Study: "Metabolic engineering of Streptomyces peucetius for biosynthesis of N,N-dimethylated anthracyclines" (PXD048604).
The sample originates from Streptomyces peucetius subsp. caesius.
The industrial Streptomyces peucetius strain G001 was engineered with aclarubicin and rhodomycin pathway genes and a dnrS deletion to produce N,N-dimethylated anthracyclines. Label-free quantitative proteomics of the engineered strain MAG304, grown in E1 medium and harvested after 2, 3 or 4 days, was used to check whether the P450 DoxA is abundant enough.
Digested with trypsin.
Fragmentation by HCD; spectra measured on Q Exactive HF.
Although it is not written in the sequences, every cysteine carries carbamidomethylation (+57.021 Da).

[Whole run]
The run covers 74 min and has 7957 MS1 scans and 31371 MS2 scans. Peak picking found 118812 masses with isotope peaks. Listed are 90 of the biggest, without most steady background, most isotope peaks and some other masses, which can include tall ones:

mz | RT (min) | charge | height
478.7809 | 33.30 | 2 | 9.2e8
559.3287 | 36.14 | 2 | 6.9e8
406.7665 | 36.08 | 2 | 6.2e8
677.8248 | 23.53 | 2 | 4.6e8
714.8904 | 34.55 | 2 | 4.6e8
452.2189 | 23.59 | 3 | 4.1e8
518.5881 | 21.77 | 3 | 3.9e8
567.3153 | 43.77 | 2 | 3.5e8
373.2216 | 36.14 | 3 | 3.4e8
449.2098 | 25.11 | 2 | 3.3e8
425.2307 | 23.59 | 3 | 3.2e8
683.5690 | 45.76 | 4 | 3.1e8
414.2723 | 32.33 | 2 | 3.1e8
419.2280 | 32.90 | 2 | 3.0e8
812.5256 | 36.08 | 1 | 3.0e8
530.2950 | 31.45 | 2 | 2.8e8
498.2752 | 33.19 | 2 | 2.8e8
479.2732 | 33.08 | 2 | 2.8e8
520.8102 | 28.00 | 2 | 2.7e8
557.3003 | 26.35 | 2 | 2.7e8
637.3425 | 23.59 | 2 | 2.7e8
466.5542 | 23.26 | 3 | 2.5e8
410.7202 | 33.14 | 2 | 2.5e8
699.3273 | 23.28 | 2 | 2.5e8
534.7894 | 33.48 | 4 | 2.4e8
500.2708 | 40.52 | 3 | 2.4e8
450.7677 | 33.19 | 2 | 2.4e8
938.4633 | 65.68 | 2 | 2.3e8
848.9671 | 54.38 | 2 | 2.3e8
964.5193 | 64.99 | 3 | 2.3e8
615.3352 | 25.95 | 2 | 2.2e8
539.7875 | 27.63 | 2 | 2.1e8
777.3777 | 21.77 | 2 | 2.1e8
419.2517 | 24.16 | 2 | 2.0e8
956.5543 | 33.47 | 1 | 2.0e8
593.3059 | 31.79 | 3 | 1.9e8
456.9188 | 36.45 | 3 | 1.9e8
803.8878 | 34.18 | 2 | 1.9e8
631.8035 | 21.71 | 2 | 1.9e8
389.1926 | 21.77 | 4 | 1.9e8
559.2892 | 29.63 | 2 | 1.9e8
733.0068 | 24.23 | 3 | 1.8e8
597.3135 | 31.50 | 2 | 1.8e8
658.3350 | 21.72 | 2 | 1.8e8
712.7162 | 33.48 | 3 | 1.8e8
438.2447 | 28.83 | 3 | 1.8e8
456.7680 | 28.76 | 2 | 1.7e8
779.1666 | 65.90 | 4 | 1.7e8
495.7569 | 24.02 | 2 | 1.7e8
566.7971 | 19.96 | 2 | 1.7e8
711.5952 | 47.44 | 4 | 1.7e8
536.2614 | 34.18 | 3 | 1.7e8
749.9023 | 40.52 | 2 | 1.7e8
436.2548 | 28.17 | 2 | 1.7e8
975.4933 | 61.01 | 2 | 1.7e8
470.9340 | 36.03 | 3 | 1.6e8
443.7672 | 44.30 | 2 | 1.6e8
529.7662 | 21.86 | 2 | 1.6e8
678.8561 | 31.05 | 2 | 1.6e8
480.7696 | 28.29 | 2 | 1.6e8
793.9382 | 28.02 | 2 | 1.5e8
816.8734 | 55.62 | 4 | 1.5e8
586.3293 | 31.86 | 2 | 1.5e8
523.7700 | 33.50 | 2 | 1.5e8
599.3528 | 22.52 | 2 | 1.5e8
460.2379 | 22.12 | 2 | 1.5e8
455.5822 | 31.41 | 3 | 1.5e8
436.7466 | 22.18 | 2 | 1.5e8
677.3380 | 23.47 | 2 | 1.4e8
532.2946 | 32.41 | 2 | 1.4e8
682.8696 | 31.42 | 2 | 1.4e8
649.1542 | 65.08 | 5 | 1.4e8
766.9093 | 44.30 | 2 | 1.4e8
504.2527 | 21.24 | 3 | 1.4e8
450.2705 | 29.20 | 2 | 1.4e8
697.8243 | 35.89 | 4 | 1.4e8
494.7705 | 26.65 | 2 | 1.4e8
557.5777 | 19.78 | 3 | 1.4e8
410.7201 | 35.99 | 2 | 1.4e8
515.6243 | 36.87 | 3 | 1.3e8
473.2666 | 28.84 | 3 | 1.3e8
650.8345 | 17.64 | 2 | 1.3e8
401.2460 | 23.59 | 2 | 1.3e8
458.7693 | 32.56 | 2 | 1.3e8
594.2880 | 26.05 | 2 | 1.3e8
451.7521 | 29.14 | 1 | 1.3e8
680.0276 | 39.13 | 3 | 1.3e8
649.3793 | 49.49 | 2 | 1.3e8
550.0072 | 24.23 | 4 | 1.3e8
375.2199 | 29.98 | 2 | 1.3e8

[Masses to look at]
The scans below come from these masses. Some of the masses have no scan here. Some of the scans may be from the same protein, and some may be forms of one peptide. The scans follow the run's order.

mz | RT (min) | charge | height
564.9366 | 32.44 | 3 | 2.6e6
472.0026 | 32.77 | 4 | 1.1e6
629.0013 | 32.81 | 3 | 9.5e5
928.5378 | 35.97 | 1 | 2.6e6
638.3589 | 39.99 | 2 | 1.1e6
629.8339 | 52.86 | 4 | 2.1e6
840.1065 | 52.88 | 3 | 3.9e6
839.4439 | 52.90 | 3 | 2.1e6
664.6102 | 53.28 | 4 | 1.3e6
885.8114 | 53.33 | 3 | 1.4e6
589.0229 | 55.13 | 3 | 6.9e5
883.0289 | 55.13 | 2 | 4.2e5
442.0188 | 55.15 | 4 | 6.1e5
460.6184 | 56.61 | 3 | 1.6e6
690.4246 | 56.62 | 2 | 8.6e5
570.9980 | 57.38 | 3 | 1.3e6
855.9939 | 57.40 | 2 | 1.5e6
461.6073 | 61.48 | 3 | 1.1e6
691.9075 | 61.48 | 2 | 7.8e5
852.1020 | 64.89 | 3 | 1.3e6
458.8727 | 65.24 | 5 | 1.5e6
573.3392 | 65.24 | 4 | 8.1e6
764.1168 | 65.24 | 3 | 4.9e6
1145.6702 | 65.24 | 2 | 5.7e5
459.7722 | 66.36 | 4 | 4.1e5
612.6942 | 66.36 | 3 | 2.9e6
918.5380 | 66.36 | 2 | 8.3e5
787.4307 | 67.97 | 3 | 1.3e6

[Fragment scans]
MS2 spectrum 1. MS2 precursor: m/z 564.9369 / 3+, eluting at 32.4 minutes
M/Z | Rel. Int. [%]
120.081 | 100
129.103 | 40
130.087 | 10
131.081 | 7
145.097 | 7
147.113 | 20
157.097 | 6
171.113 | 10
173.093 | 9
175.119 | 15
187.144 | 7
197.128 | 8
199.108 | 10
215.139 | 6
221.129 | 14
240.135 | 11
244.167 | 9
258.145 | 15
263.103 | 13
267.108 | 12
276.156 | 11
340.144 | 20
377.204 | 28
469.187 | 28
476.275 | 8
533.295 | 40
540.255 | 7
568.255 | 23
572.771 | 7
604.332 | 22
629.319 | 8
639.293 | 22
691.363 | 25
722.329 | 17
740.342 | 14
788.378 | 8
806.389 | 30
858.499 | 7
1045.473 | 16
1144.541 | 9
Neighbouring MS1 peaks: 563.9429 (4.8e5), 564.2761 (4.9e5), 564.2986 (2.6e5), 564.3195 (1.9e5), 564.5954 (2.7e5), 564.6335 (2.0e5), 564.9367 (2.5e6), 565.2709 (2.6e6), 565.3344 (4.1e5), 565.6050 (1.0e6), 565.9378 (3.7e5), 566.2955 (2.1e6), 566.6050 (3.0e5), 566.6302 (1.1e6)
Labelled peaks:
147.113  y1
276.156  y2
377.204  y3
476.275  y4
533.295  y5
604.332  y6
691.363  y7
806.389  y8
340.144  b3
469.187  b4
568.255  b5
639.293  b6
740.342  b7
129.103  y1-H2O
130.087  y1-NH3
258.145  y2-H2O
788.378  y8-H2O
722.329  b7-H2O
145.097  internal AT-CO
157.097  internal GV
171.113  internal VA
173.093  internal AT
263.103  internal FD
267.108  internal HE
120.081  imm F
Sequences that fit:
  AMHEVATFDSAGVTEK: 0.99
Protein: Nicotinate-nucleotide--dimethylbenzimidazole phosphoribosyltransferase (cobT, A0ABY6I4E2)

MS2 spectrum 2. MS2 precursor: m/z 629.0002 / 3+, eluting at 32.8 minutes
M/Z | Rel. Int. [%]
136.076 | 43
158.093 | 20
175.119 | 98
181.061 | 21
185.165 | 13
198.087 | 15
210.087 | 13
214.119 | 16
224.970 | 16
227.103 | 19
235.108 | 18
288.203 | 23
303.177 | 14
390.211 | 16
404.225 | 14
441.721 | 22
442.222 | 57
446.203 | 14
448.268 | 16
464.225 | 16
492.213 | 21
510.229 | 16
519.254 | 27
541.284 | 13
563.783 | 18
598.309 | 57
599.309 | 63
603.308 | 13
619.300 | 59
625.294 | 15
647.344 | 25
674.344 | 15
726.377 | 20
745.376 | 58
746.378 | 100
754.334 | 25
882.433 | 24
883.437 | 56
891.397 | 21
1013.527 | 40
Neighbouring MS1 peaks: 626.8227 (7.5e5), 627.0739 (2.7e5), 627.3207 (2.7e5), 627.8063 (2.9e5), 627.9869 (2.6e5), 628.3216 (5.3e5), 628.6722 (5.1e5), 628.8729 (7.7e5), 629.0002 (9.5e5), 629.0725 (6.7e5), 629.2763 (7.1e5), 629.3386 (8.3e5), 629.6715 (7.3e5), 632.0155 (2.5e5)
Labelled peaks:
175.119  y1
625.294  y5
754.334  y6
891.397  y7
446.203  y7^2
448.268  b7^2
158.093  y1-NH3
136.076  imm Y
Sequences that fit:
  RRPLSWVVHEETYGR: 0.90
Protein: Nicotinate-nucleotide--dimethylbenzimidazole phosphoribosyltransferase (cobT, A0ABY6I4E2)

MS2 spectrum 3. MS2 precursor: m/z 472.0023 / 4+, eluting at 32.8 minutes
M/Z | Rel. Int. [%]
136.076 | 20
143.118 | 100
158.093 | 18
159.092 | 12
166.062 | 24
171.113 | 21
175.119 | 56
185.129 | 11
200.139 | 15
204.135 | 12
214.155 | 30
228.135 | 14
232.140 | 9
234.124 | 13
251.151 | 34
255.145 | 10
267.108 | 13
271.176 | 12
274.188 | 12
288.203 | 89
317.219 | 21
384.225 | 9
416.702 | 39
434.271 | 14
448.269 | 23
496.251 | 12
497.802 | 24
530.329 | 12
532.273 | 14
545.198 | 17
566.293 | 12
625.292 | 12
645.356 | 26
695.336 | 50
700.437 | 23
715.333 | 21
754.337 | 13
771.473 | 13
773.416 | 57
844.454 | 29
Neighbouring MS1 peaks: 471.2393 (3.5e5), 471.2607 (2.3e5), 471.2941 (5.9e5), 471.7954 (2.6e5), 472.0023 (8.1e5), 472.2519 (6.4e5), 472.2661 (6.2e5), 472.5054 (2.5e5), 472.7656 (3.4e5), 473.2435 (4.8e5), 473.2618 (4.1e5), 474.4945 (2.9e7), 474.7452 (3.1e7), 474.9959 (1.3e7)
Same neutral mass as scan 2, at another charge and at about the same time. Shared peaks include scan 2's b7^2, y1, y5 and y6.
Labelled peaks:
175.119  y1
232.140  y2
496.251  y4
625.292  y5
754.337  y6
448.269  b7^2
497.802  b8^2
158.093  y1-NH3
136.076  imm Y
159.092  imm W
Sequences that fit:
  RRPLSWVVHEETYGR: 0.99
Protein: Nicotinate-nucleotide--dimethylbenzimidazole phosphoribosyltransferase (cobT, A0ABY6I4E2)
Probably mixed in: VAGADELIR [z=2] - b2 171.113, b3 228.135, y2 288.203, y4 530.329, y5 645.356, y7 773.416, y8 844.454

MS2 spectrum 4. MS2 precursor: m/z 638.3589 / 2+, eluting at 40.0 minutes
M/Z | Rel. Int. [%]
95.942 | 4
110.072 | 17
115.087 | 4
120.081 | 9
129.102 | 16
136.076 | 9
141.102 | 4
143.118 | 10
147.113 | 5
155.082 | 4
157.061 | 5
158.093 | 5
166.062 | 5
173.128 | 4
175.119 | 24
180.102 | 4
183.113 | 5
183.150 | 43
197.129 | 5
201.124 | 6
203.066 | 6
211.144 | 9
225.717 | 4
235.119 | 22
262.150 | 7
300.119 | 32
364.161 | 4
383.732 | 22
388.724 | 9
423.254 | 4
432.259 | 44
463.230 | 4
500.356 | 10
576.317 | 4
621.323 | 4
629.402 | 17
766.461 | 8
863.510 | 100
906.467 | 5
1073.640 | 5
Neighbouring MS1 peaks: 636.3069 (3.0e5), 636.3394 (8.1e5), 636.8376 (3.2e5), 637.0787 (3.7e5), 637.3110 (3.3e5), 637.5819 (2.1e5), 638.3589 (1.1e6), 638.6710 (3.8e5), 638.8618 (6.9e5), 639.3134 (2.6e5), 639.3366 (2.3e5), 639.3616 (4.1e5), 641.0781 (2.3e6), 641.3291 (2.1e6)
Labelled peaks:
175.119  y1
500.356  y4
629.402  y5
766.461  y6
383.732  y6^2
863.510  y7
432.259  y7^2
1073.640  y9
203.066  b2
300.119  b3
158.093  y1-NH3
423.254  y7-H2O^2
183.150  internal PI-CO
211.144  internal PI
235.119  internal PH
364.161  internal PHE
463.230  internal PHEV
576.317  internal PHEVL
110.072  imm H
Sequences that fit:
  SDPIPHEVLLR: 0.99
Protein: Nicotinate-nucleotide--dimethylbenzimidazole phosphoribosyltransferase (cobT, A0ABY6I4E2)

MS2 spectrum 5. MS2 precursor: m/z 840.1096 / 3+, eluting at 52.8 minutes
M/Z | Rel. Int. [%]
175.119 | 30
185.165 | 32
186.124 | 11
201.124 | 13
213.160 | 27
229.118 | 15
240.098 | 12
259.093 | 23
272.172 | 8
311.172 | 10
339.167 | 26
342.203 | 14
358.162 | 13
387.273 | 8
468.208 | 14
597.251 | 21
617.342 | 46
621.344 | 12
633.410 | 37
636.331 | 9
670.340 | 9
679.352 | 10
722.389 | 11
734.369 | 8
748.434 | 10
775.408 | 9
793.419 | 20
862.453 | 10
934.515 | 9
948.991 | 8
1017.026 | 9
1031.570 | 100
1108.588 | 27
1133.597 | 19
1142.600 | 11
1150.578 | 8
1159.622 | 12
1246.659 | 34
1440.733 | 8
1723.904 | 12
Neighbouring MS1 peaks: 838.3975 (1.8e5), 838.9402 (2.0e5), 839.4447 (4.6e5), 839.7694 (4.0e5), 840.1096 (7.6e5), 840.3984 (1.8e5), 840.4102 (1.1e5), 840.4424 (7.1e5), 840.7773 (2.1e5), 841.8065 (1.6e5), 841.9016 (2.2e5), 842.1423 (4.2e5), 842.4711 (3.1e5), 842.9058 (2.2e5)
Labelled peaks:
175.119  y1
387.273  y3
633.410  y5
748.434  y6
934.515  y7
1031.570  y8
1159.622  y9
1246.659  y10
1440.733  y12
1723.904  y15
862.453  y15^2
1017.026  y18^2
213.160  b2
342.203  b3
621.344  b6
311.172  b6^2
722.389  b7
793.419  b8
1133.597  b12
679.352  b14^2
1142.600  y9-NH3
775.408  b8-H2O
670.340  b14-H2O^2
734.369  b15-H2O^2
185.165  a2
Sequences that fit:
  VLEAAHTAPSVGHSQPWDFVVIR with an M+2 precursor: 0.99
Protein: Nicotinate-nucleotide--dimethylbenzimidazole phosphoribosyltransferase (cobT, A0ABY6I4E2)

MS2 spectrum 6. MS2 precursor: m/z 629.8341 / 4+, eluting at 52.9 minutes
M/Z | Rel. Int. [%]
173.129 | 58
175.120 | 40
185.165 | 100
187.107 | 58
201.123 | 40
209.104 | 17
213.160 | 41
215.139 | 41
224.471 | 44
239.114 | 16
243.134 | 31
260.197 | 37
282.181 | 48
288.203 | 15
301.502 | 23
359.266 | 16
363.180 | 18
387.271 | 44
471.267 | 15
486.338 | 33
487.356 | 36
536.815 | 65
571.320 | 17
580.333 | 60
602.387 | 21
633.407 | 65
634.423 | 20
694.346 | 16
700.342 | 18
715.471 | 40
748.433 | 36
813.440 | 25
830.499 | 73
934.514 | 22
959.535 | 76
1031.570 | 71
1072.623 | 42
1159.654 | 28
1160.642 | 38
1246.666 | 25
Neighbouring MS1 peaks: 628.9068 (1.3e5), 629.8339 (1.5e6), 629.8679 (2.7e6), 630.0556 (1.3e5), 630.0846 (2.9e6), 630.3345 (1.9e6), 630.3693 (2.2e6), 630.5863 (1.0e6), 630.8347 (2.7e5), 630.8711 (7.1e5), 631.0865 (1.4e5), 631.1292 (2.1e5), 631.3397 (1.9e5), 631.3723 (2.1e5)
Labelled peaks:
175.120  y1
288.203  y2
387.271  y3
486.338  y4
633.407  y5
748.433  y6
934.514  y7
1031.570  y8
1246.666  y10
213.160  b2
571.320  y9-H2O^2
185.165  a2
Sequences that fit:
  VLEAAHTAPSVGHSQPWDFVVIR: 0.90
Protein: Nicotinate-nucleotide--dimethylbenzimidazole phosphoribosyltransferase (cobT, A0ABY6I4E2)

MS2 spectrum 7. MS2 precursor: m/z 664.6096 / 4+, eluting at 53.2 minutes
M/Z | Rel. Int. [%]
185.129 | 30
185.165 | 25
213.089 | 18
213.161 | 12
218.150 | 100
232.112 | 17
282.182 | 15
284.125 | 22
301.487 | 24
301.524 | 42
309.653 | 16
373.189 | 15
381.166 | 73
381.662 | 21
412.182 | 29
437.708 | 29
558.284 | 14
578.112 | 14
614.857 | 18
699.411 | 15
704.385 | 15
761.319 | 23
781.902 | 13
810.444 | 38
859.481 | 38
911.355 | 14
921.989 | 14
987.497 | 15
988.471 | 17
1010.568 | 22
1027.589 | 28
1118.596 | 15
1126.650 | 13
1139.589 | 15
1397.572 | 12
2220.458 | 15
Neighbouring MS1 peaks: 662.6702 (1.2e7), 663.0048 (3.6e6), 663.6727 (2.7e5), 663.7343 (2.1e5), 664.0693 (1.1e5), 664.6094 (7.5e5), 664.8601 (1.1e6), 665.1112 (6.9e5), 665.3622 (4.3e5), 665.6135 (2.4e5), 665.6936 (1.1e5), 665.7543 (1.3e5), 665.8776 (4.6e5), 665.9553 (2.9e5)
Labelled peaks:
218.150  y2
699.411  y6
1027.589  y9
1126.650  y10
185.129  b2
282.182  b3
1010.568  y9-NH3
284.125  internal PGE
412.182  internal PGEQ
Sequences that fit:
  ALPGEQPHDLLQETVTNIRPLDAK: 0.90
Protein: Nicotinate-nucleotide--dimethylbenzimidazole phosphoribosyltransferase (cobT, A0ABY6I4E2)

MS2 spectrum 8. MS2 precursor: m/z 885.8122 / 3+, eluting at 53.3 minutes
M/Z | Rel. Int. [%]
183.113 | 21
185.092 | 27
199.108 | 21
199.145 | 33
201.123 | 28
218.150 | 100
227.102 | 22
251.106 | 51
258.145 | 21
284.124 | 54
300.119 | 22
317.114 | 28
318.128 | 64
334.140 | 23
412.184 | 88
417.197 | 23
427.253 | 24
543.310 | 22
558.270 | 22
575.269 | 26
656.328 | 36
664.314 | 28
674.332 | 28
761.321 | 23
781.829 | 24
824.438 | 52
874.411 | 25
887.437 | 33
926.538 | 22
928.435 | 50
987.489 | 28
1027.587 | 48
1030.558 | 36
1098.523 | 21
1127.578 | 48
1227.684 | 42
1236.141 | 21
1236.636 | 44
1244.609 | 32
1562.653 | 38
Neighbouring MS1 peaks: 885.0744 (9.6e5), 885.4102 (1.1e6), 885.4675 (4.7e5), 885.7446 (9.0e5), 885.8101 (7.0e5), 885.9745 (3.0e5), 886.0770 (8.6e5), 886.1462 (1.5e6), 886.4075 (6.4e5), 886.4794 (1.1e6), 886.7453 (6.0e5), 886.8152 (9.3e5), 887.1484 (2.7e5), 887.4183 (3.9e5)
Labelled peaks:
218.150  y2
543.310  y5
926.538  y8
1027.587  y9
1030.558  y18^2
1236.141  y22^2
201.123  y2-NH3
284.124  internal PGE
412.184  internal PGEQ
1236.636  y22^2 isotope
Sequences that fit:
  ALPGEQPHDLLQETVTNIRPLDAK: 0.90
Protein: Nicotinate-nucleotide--dimethylbenzimidazole phosphoribosyltransferase (cobT, A0ABY6I4E2)

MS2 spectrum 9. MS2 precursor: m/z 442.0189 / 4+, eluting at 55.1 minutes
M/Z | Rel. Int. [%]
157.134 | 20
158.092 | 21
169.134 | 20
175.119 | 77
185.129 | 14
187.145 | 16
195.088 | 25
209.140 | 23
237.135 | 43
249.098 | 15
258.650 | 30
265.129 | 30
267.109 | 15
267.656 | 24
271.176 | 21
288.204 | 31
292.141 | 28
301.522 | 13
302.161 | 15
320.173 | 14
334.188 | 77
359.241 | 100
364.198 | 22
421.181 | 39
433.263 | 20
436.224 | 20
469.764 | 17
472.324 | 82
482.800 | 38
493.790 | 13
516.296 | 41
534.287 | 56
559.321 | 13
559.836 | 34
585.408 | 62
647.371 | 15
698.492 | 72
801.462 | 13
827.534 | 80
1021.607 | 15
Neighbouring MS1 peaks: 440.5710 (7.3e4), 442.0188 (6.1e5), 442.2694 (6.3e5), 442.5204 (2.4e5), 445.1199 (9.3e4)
Labelled peaks:
175.119  y1
288.204  y2
359.241  y3
472.324  y4
585.408  y5
698.492  y6
827.534  y7
482.800  y8^2
1021.607  y9
559.836  y10^2
334.188  b3
267.656  b5^2
801.462  b8
469.764  b9^2
534.287  b10^2
647.371  b12^2
158.092  y1-NH3
271.176  y2-NH3
516.296  b5-H2O
258.650  b5-H2O^2
169.134  a2
157.134  internal LA-CO
185.129  internal LA
195.088  internal GH
209.140  internal VH-CO
237.135  internal VH
249.098  internal HE-H2O
267.109  internal HE
292.141  internal PGH
421.181  internal PGHE
Sequences that fit:
  PVHVTLPGHELLLALR: 0.99
Protein: Large ribosomal subunit protein bL25 (rplY, A0ABY6I6D6)

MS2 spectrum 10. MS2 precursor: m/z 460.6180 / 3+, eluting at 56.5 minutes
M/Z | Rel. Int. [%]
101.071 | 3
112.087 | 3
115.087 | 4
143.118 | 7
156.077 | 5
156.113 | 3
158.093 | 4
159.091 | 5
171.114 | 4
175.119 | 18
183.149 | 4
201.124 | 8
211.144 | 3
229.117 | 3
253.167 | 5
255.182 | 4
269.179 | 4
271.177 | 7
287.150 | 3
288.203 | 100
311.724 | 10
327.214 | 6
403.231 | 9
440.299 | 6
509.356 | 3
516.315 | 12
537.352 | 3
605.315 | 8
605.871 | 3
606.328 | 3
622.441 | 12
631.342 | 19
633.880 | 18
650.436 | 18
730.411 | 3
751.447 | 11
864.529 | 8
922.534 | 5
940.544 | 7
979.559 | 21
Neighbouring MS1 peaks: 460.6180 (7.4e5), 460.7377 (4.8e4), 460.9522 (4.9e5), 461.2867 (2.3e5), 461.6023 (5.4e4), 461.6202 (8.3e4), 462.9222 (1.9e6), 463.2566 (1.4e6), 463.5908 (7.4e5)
Labelled peaks:
175.119  y1
288.203  y2
403.231  y3
516.315  y4
631.342  y5
730.411  y6
940.544  y8
633.880  y11^2
171.114  b2
440.299  b4
537.352  b5
269.179  b5^2
650.436  b6
864.529  b8
158.093  y1-NH3
271.177  y2-NH3
922.534  y8-H2O
143.118  a2
509.356  a5
622.441  a6
183.149  internal PL-CO
201.124  internal DL-CO
211.144  internal PL
229.117  internal DL
327.214  internal GLR
112.087  imm R-NH3
Sequences that fit:
  LGLRPLVDLDLR: 0.99
Protein: Nicotinate-nucleotide--dimethylbenzimidazole phosphoribosyltransferase (cobT, A0ABY6I4E2)

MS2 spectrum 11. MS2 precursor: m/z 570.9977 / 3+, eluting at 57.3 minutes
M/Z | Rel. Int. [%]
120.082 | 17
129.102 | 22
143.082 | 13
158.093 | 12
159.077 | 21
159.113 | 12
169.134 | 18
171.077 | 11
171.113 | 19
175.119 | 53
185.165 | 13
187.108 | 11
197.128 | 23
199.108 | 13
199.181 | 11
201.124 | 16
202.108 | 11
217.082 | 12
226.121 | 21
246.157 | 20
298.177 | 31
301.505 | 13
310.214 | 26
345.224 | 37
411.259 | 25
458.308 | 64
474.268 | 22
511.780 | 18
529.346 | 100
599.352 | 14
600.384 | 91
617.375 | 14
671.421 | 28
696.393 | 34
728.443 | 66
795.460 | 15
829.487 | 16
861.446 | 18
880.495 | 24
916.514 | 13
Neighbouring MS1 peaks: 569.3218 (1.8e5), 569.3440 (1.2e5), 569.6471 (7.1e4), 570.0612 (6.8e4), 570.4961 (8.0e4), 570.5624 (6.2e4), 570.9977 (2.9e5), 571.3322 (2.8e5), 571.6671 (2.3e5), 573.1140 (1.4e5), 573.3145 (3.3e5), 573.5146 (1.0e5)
Labelled peaks:
175.119  y1
246.157  y2
345.224  y3
458.308  y4
529.346  y5
600.384  y6
671.421  y7
728.443  y8
829.487  y9
916.514  y10
199.108  b2
298.177  b3
411.259  b4
696.393  b7
795.460  b8
158.093  y1-NH3
171.113  a2
143.082  internal AA
159.077  internal TG
159.113  internal VS-CO
169.134  internal PV-CO
187.108  internal VS
197.128  internal PV
310.214  internal PVI
Sequences that fit:
  TPVILDGVSTGAAALVAR: 0.99
Protein: Nicotinate-nucleotide--dimethylbenzimidazole phosphoribosyltransferase (cobT, A0ABY6I4E2)

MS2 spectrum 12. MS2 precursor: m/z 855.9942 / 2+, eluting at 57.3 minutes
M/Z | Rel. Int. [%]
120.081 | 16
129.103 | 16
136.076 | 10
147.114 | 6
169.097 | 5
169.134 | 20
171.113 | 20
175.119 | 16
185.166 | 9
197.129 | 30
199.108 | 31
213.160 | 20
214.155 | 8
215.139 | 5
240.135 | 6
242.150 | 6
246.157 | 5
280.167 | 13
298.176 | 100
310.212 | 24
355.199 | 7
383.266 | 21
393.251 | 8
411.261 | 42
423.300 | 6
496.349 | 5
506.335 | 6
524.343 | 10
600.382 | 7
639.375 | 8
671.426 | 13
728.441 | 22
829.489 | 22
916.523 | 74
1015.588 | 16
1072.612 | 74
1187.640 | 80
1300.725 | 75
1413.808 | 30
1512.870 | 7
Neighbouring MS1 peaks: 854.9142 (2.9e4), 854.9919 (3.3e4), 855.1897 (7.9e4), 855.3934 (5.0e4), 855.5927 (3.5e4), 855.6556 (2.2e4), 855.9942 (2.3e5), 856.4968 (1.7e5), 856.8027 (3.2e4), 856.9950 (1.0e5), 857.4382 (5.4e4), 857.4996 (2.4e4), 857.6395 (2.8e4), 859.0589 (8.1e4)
The same neutral mass as scan 11, at another charge and at about the same time. The peaks in common include scan 11's b4, y1, y2, y6, y7, y8, y9 and y10.
Labelled peaks:
175.119  y1
246.157  y2
600.382  y6
671.426  y7
728.441  y8
829.489  y9
916.523  y10
1015.588  y11
1072.612  y12
1187.640  y13
1300.725  y14
1413.808  y15
1512.870  y16
199.108  b2
298.176  b3
411.261  b4
524.343  b5
639.375  b6
280.167  b3-H2O
393.251  b4-H2O
506.335  b5-H2O
171.113  a2
383.266  a4
496.349  a5
169.134  internal PV-CO
185.166  internal VI-CO
197.129  internal PV
213.160  internal VI
310.212  internal PVI
423.300  internal PVIL
Sequences that fit:
  TPVILDGVSTGAAALVAR: 0.99
Protein: Nicotinate-nucleotide--dimethylbenzimidazole phosphoribosyltransferase (cobT, A0ABY6I4E2)

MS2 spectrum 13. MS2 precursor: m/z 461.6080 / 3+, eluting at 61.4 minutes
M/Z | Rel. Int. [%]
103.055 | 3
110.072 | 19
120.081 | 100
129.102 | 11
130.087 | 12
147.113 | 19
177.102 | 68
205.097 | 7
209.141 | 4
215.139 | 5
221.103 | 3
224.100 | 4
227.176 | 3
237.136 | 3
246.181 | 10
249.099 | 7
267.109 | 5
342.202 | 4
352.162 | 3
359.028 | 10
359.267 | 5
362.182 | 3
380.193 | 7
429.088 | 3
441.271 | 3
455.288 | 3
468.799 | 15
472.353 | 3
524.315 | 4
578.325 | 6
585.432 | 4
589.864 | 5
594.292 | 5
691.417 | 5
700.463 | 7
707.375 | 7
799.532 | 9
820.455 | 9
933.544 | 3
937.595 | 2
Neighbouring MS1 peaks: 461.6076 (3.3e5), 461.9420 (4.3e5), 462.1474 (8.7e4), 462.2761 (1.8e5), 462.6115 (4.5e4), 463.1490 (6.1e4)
Labelled peaks:
147.113  y1
246.181  y2
359.267  y3
472.353  y4
585.432  y5
700.463  y6
799.532  y7
468.799  y8^2
589.864  y10^2
205.097  b2
129.102  y1-H2O
130.087  y1-NH3
524.315  y9-H2O^2
177.102  a2
209.141  internal HV-CO
227.176  internal LL
237.136  internal HV
249.099  internal EH-H2O
267.109  internal EH
342.202  internal DLL
352.162  internal HVD
362.182  internal LEH-H2O
380.193  internal LEH
441.271  internal VDLL
455.288  internal DLLL
110.072  imm H
120.081  imm F
Sequences that fit:
  GFLEHVDLLLVK: 0.99
Protein: Large ribosomal subunit protein bL25 (rplY, A0ABY6I6D6)

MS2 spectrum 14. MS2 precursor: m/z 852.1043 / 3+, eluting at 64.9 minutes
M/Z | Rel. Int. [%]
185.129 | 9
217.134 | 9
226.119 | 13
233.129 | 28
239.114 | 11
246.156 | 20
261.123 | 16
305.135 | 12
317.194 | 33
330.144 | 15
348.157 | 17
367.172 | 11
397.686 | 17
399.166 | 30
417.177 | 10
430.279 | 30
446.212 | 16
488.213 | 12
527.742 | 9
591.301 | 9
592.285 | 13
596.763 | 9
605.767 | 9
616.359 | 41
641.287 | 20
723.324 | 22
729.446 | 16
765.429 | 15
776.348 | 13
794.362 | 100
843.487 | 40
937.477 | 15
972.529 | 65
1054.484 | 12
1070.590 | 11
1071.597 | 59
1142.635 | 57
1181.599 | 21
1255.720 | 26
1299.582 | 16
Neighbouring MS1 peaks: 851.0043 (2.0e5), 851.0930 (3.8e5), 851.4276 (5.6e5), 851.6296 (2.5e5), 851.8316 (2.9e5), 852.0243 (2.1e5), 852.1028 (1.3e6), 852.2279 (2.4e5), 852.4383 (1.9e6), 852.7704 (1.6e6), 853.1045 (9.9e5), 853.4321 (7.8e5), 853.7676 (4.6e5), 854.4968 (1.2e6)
Labelled peaks:
246.156  y2
317.194  y3
430.279  y4
616.359  y5
729.446  y6
843.487  y7
972.529  y8
1071.597  y9
1142.635  y10
1255.720  y11
239.114  b2
367.172  b3
592.285  b5
723.324  b6
794.362  b7
397.686  b7^2
446.212  b8^2
1054.484  b9
527.742  b9^2
1299.582  b12
776.348  b7-H2O
605.767  b11-H2O^2
641.287  b12-H2O^2
1181.599  b22-H2O^2
185.129  internal AL
226.119  internal QP
233.129  internal PY-CO
261.123  internal PY
330.144  internal PYS-H2O
348.157  internal PYS
Sequences that fit:
  HTQPQMAPYSSALAVENLWLAAR: 0.99
Protein: Nicotinate-nucleotide--dimethylbenzimidazole phosphoribosyltransferase (cobT, A0ABY6I4E2)

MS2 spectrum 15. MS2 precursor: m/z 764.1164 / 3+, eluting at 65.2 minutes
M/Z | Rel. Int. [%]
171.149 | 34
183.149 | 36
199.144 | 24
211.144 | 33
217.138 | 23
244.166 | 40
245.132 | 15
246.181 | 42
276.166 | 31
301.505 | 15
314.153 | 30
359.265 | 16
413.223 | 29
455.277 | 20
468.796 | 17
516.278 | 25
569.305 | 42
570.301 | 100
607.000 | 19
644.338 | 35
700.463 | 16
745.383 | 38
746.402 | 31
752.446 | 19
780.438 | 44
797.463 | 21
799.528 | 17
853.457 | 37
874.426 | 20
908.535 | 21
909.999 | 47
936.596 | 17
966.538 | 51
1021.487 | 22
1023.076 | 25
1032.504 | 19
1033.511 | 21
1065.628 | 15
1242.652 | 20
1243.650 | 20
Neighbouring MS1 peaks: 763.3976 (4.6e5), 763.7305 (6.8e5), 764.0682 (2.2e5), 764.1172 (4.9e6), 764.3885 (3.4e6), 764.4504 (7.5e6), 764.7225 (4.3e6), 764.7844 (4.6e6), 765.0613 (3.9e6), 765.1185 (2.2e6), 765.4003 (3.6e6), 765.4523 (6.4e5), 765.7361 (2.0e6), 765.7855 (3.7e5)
Compared with scan 13, the neutral mass is about 907.53 Da heavier. Shared peaks include that scan's y2, y3, y6, y7 and y8^2.
Labelled peaks:
246.181  y2
359.265  y3
700.463  y6
799.528  y7
936.596  y8
468.796  y8^2
1065.628  y9
455.277  b4
570.301  b5
780.438  b7
908.535  b8
746.402  b13^2
853.457  b15^2
909.999  b16^2
966.538  b17^2
1023.076  b18^2
752.446  a7
183.149  internal PL-CO
211.144  internal PL
Sequences that fit:
  AVQRDPLKGFLEHVDLLLVK: 0.99
Protein: Large ribosomal subunit protein bL25 (rplY, A0ABY6I6D6)

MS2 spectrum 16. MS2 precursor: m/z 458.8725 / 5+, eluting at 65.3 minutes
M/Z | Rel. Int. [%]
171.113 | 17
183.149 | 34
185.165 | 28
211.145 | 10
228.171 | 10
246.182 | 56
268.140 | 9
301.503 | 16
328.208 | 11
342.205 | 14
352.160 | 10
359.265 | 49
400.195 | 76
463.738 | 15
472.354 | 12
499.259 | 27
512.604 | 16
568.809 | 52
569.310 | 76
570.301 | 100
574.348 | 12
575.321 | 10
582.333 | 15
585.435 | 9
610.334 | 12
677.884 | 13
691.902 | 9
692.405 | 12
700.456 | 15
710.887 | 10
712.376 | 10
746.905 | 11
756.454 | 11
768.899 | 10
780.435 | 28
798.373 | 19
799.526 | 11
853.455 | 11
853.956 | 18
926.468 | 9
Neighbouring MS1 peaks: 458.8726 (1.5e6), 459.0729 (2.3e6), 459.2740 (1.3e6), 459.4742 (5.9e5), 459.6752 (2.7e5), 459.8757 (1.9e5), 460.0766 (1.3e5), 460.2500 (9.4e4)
The same neutral mass as scan 15, in a different charge state and at about the same time. The peaks in common include that scan's b5, b7, b15^2, y2, y3, y6 and y7.
Labelled peaks:
246.182  y2
359.265  y3
472.354  y4
585.435  y5
700.456  y6
799.526  y7
691.902  y12^2
574.348  y15^3
171.113  b2
570.301  b5
780.435  b7
677.884  b12^2
853.455  b15^2
569.310  b15^3
228.171  y2-H2O
183.149  internal PL-CO
211.145  internal PL
342.205  internal DLL
352.160  internal HVD
400.195  internal QRD
499.259  internal VQRD
692.405  y12^2 isotope
853.956  b15^2 isotope
Sequences that fit:
  AVQRDPLKGFLEHVDLLLVK: 0.99
Protein: Large ribosomal subunit protein bL25 (rplY, A0ABY6I6D6)

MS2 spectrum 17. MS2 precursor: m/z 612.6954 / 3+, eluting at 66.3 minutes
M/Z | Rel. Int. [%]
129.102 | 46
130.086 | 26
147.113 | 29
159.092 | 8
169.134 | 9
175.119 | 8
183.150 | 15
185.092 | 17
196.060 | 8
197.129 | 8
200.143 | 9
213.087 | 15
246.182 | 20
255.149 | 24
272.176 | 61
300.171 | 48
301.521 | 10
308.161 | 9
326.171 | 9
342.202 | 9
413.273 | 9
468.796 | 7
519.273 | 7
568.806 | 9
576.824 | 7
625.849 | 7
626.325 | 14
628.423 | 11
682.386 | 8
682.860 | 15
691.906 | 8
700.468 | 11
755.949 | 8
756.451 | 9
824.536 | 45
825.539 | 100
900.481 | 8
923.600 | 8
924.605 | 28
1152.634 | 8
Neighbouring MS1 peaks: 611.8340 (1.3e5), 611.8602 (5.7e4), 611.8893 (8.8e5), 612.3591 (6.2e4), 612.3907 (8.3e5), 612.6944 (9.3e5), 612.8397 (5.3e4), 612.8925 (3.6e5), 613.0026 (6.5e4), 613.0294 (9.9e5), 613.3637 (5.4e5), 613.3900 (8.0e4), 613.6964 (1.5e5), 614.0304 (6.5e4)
Relative to scan 13, this peptide measures about 453.26 Da heavier. Shared peaks include that scan's y1, y2, y6 and y8^2.
Labelled peaks:
147.113  y1
246.182  y2
700.468  y6
468.796  y8^2
691.906  y12^2
755.949  y13^2
213.087  b2
326.171  b3
900.481  b8
519.273  b9^2
568.806  b10^2
626.325  b11^2
682.860  b12^2
129.102  y1-H2O
130.086  y1-NH3
308.161  b3-H2O
185.092  a2
342.202  internal DLL
756.451  y13^2 isotope
Sequences that fit:
  DPLKGFLEHVDLLLVK: 0.99
Protein: Large ribosomal subunit protein bL25 (rplY, A0ABY6I6D6)

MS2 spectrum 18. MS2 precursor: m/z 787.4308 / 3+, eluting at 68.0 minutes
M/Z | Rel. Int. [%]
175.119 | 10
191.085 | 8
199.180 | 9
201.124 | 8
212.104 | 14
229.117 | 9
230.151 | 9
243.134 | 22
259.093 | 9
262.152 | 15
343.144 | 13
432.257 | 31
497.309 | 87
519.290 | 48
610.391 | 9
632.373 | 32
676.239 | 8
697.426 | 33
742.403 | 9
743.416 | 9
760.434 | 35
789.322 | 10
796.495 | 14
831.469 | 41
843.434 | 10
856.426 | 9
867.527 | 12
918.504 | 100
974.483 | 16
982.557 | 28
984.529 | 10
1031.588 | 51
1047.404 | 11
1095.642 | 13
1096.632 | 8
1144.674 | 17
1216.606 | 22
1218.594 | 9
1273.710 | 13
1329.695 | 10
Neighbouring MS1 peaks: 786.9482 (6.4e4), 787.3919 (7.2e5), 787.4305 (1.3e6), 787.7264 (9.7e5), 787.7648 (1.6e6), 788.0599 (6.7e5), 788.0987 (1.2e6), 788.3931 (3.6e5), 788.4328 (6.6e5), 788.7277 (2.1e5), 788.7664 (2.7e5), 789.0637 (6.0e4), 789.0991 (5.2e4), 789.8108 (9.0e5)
Labelled peaks:
175.119  y1
262.152  y2
432.257  y4
519.290  y5
632.373  y6
760.434  y7
831.469  y8
918.504  y9
1031.588  y10
1144.674  y11
1273.710  y12
843.434  b9
974.483  b10
1216.606  b12
1329.695  b13
984.529  b20-H2O^2
201.124  internal IS
230.151  internal TK
243.134  internal LE
Sequences that fit:
  MTKPSGALGMLEIISAQLSGLSR: 0.90
  MTKPAGALGM(+15.99)LEIISAQLSGLSR: 0.05
More than one sequence is compatible with the scan.
Protein: Nicotinate-nucleotide--dimethylbenzimidazole phosphoribosyltransferase (cobT, A0ABY6I4E2)

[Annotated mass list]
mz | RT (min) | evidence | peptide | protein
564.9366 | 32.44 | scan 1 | AMHEVATFDSAGVTEK | cobT
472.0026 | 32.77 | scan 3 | RRPLSWVVHEETYGR | cobT
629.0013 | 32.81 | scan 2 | RRPLSWVVHEETYGR | cobT
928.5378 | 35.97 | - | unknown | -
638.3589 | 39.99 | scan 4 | SDPIPHEVLLR | cobT
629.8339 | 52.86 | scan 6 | VLEAAHTAPSVGHSQPWDFVVIR | cobT
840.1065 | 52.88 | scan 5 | VLEAAHTAPSVGHSQPWDFVVIR with an M+2 precursor | cobT
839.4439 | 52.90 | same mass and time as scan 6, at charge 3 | VLEAAHTAPSVGHSQPWDFVVIR | cobT
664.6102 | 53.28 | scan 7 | ALPGEQPHDLLQETVTNIRPLDAK | cobT
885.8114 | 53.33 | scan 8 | ALPGEQPHDLLQETVTNIRPLDAK | cobT
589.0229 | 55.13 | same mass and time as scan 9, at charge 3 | PVHVTLPGHELLLALR | rplY
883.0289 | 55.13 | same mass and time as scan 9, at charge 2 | PVHVTLPGHELLLALR | rplY
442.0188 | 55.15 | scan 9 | PVHVTLPGHELLLALR | rplY
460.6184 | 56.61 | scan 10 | LGLRPLVDLDLR | cobT
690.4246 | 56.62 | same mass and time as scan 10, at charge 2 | LGLRPLVDLDLR | cobT
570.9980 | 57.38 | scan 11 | TPVILDGVSTGAAALVAR | cobT
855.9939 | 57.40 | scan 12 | TPVILDGVSTGAAALVAR | cobT
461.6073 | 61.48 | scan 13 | GFLEHVDLLLVK | rplY
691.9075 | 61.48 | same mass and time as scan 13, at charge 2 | GFLEHVDLLLVK | rplY
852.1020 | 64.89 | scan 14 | HTQPQMAPYSSALAVENLWLAAR | cobT
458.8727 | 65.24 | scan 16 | AVQRDPLKGFLEHVDLLLVK | rplY
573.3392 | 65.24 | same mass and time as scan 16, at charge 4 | AVQRDPLKGFLEHVDLLLVK | rplY
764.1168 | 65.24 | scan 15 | AVQRDPLKGFLEHVDLLLVK | rplY
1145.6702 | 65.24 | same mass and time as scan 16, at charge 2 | AVQRDPLKGFLEHVDLLLVK | rplY
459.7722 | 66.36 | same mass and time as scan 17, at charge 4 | DPLKGFLEHVDLLLVK | rplY
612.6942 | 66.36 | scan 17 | DPLKGFLEHVDLLLVK | rplY
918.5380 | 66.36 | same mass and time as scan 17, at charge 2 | DPLKGFLEHVDLLLVK | rplY
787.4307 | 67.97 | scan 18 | MTKPSGALGMLEIISAQLSGLSR | cobT

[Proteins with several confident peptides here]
- Scans 1, 2, 3, 4, 5, 6, 7, 8, 10, 11, 12, 14 and 18: 9 peptides of Nicotinate-nucleotide--dimethylbenzimidazole phosphoribosyltransferase (cobT, A0ABY6I4E2). These scans cover residues 745-778, 841-863, 918-932, 934-957, 969-991, 1200-1217, 1245-1256 and 1276-1291 of its 1291 residues.
- Scans 9, 13, 15, 16 and 17: 4 peptides of Large ribosomal subunit protein bL25 (rplY, A0ABY6I6D6). These scans cover residues 39-54 and 75-94 of its 198 residues.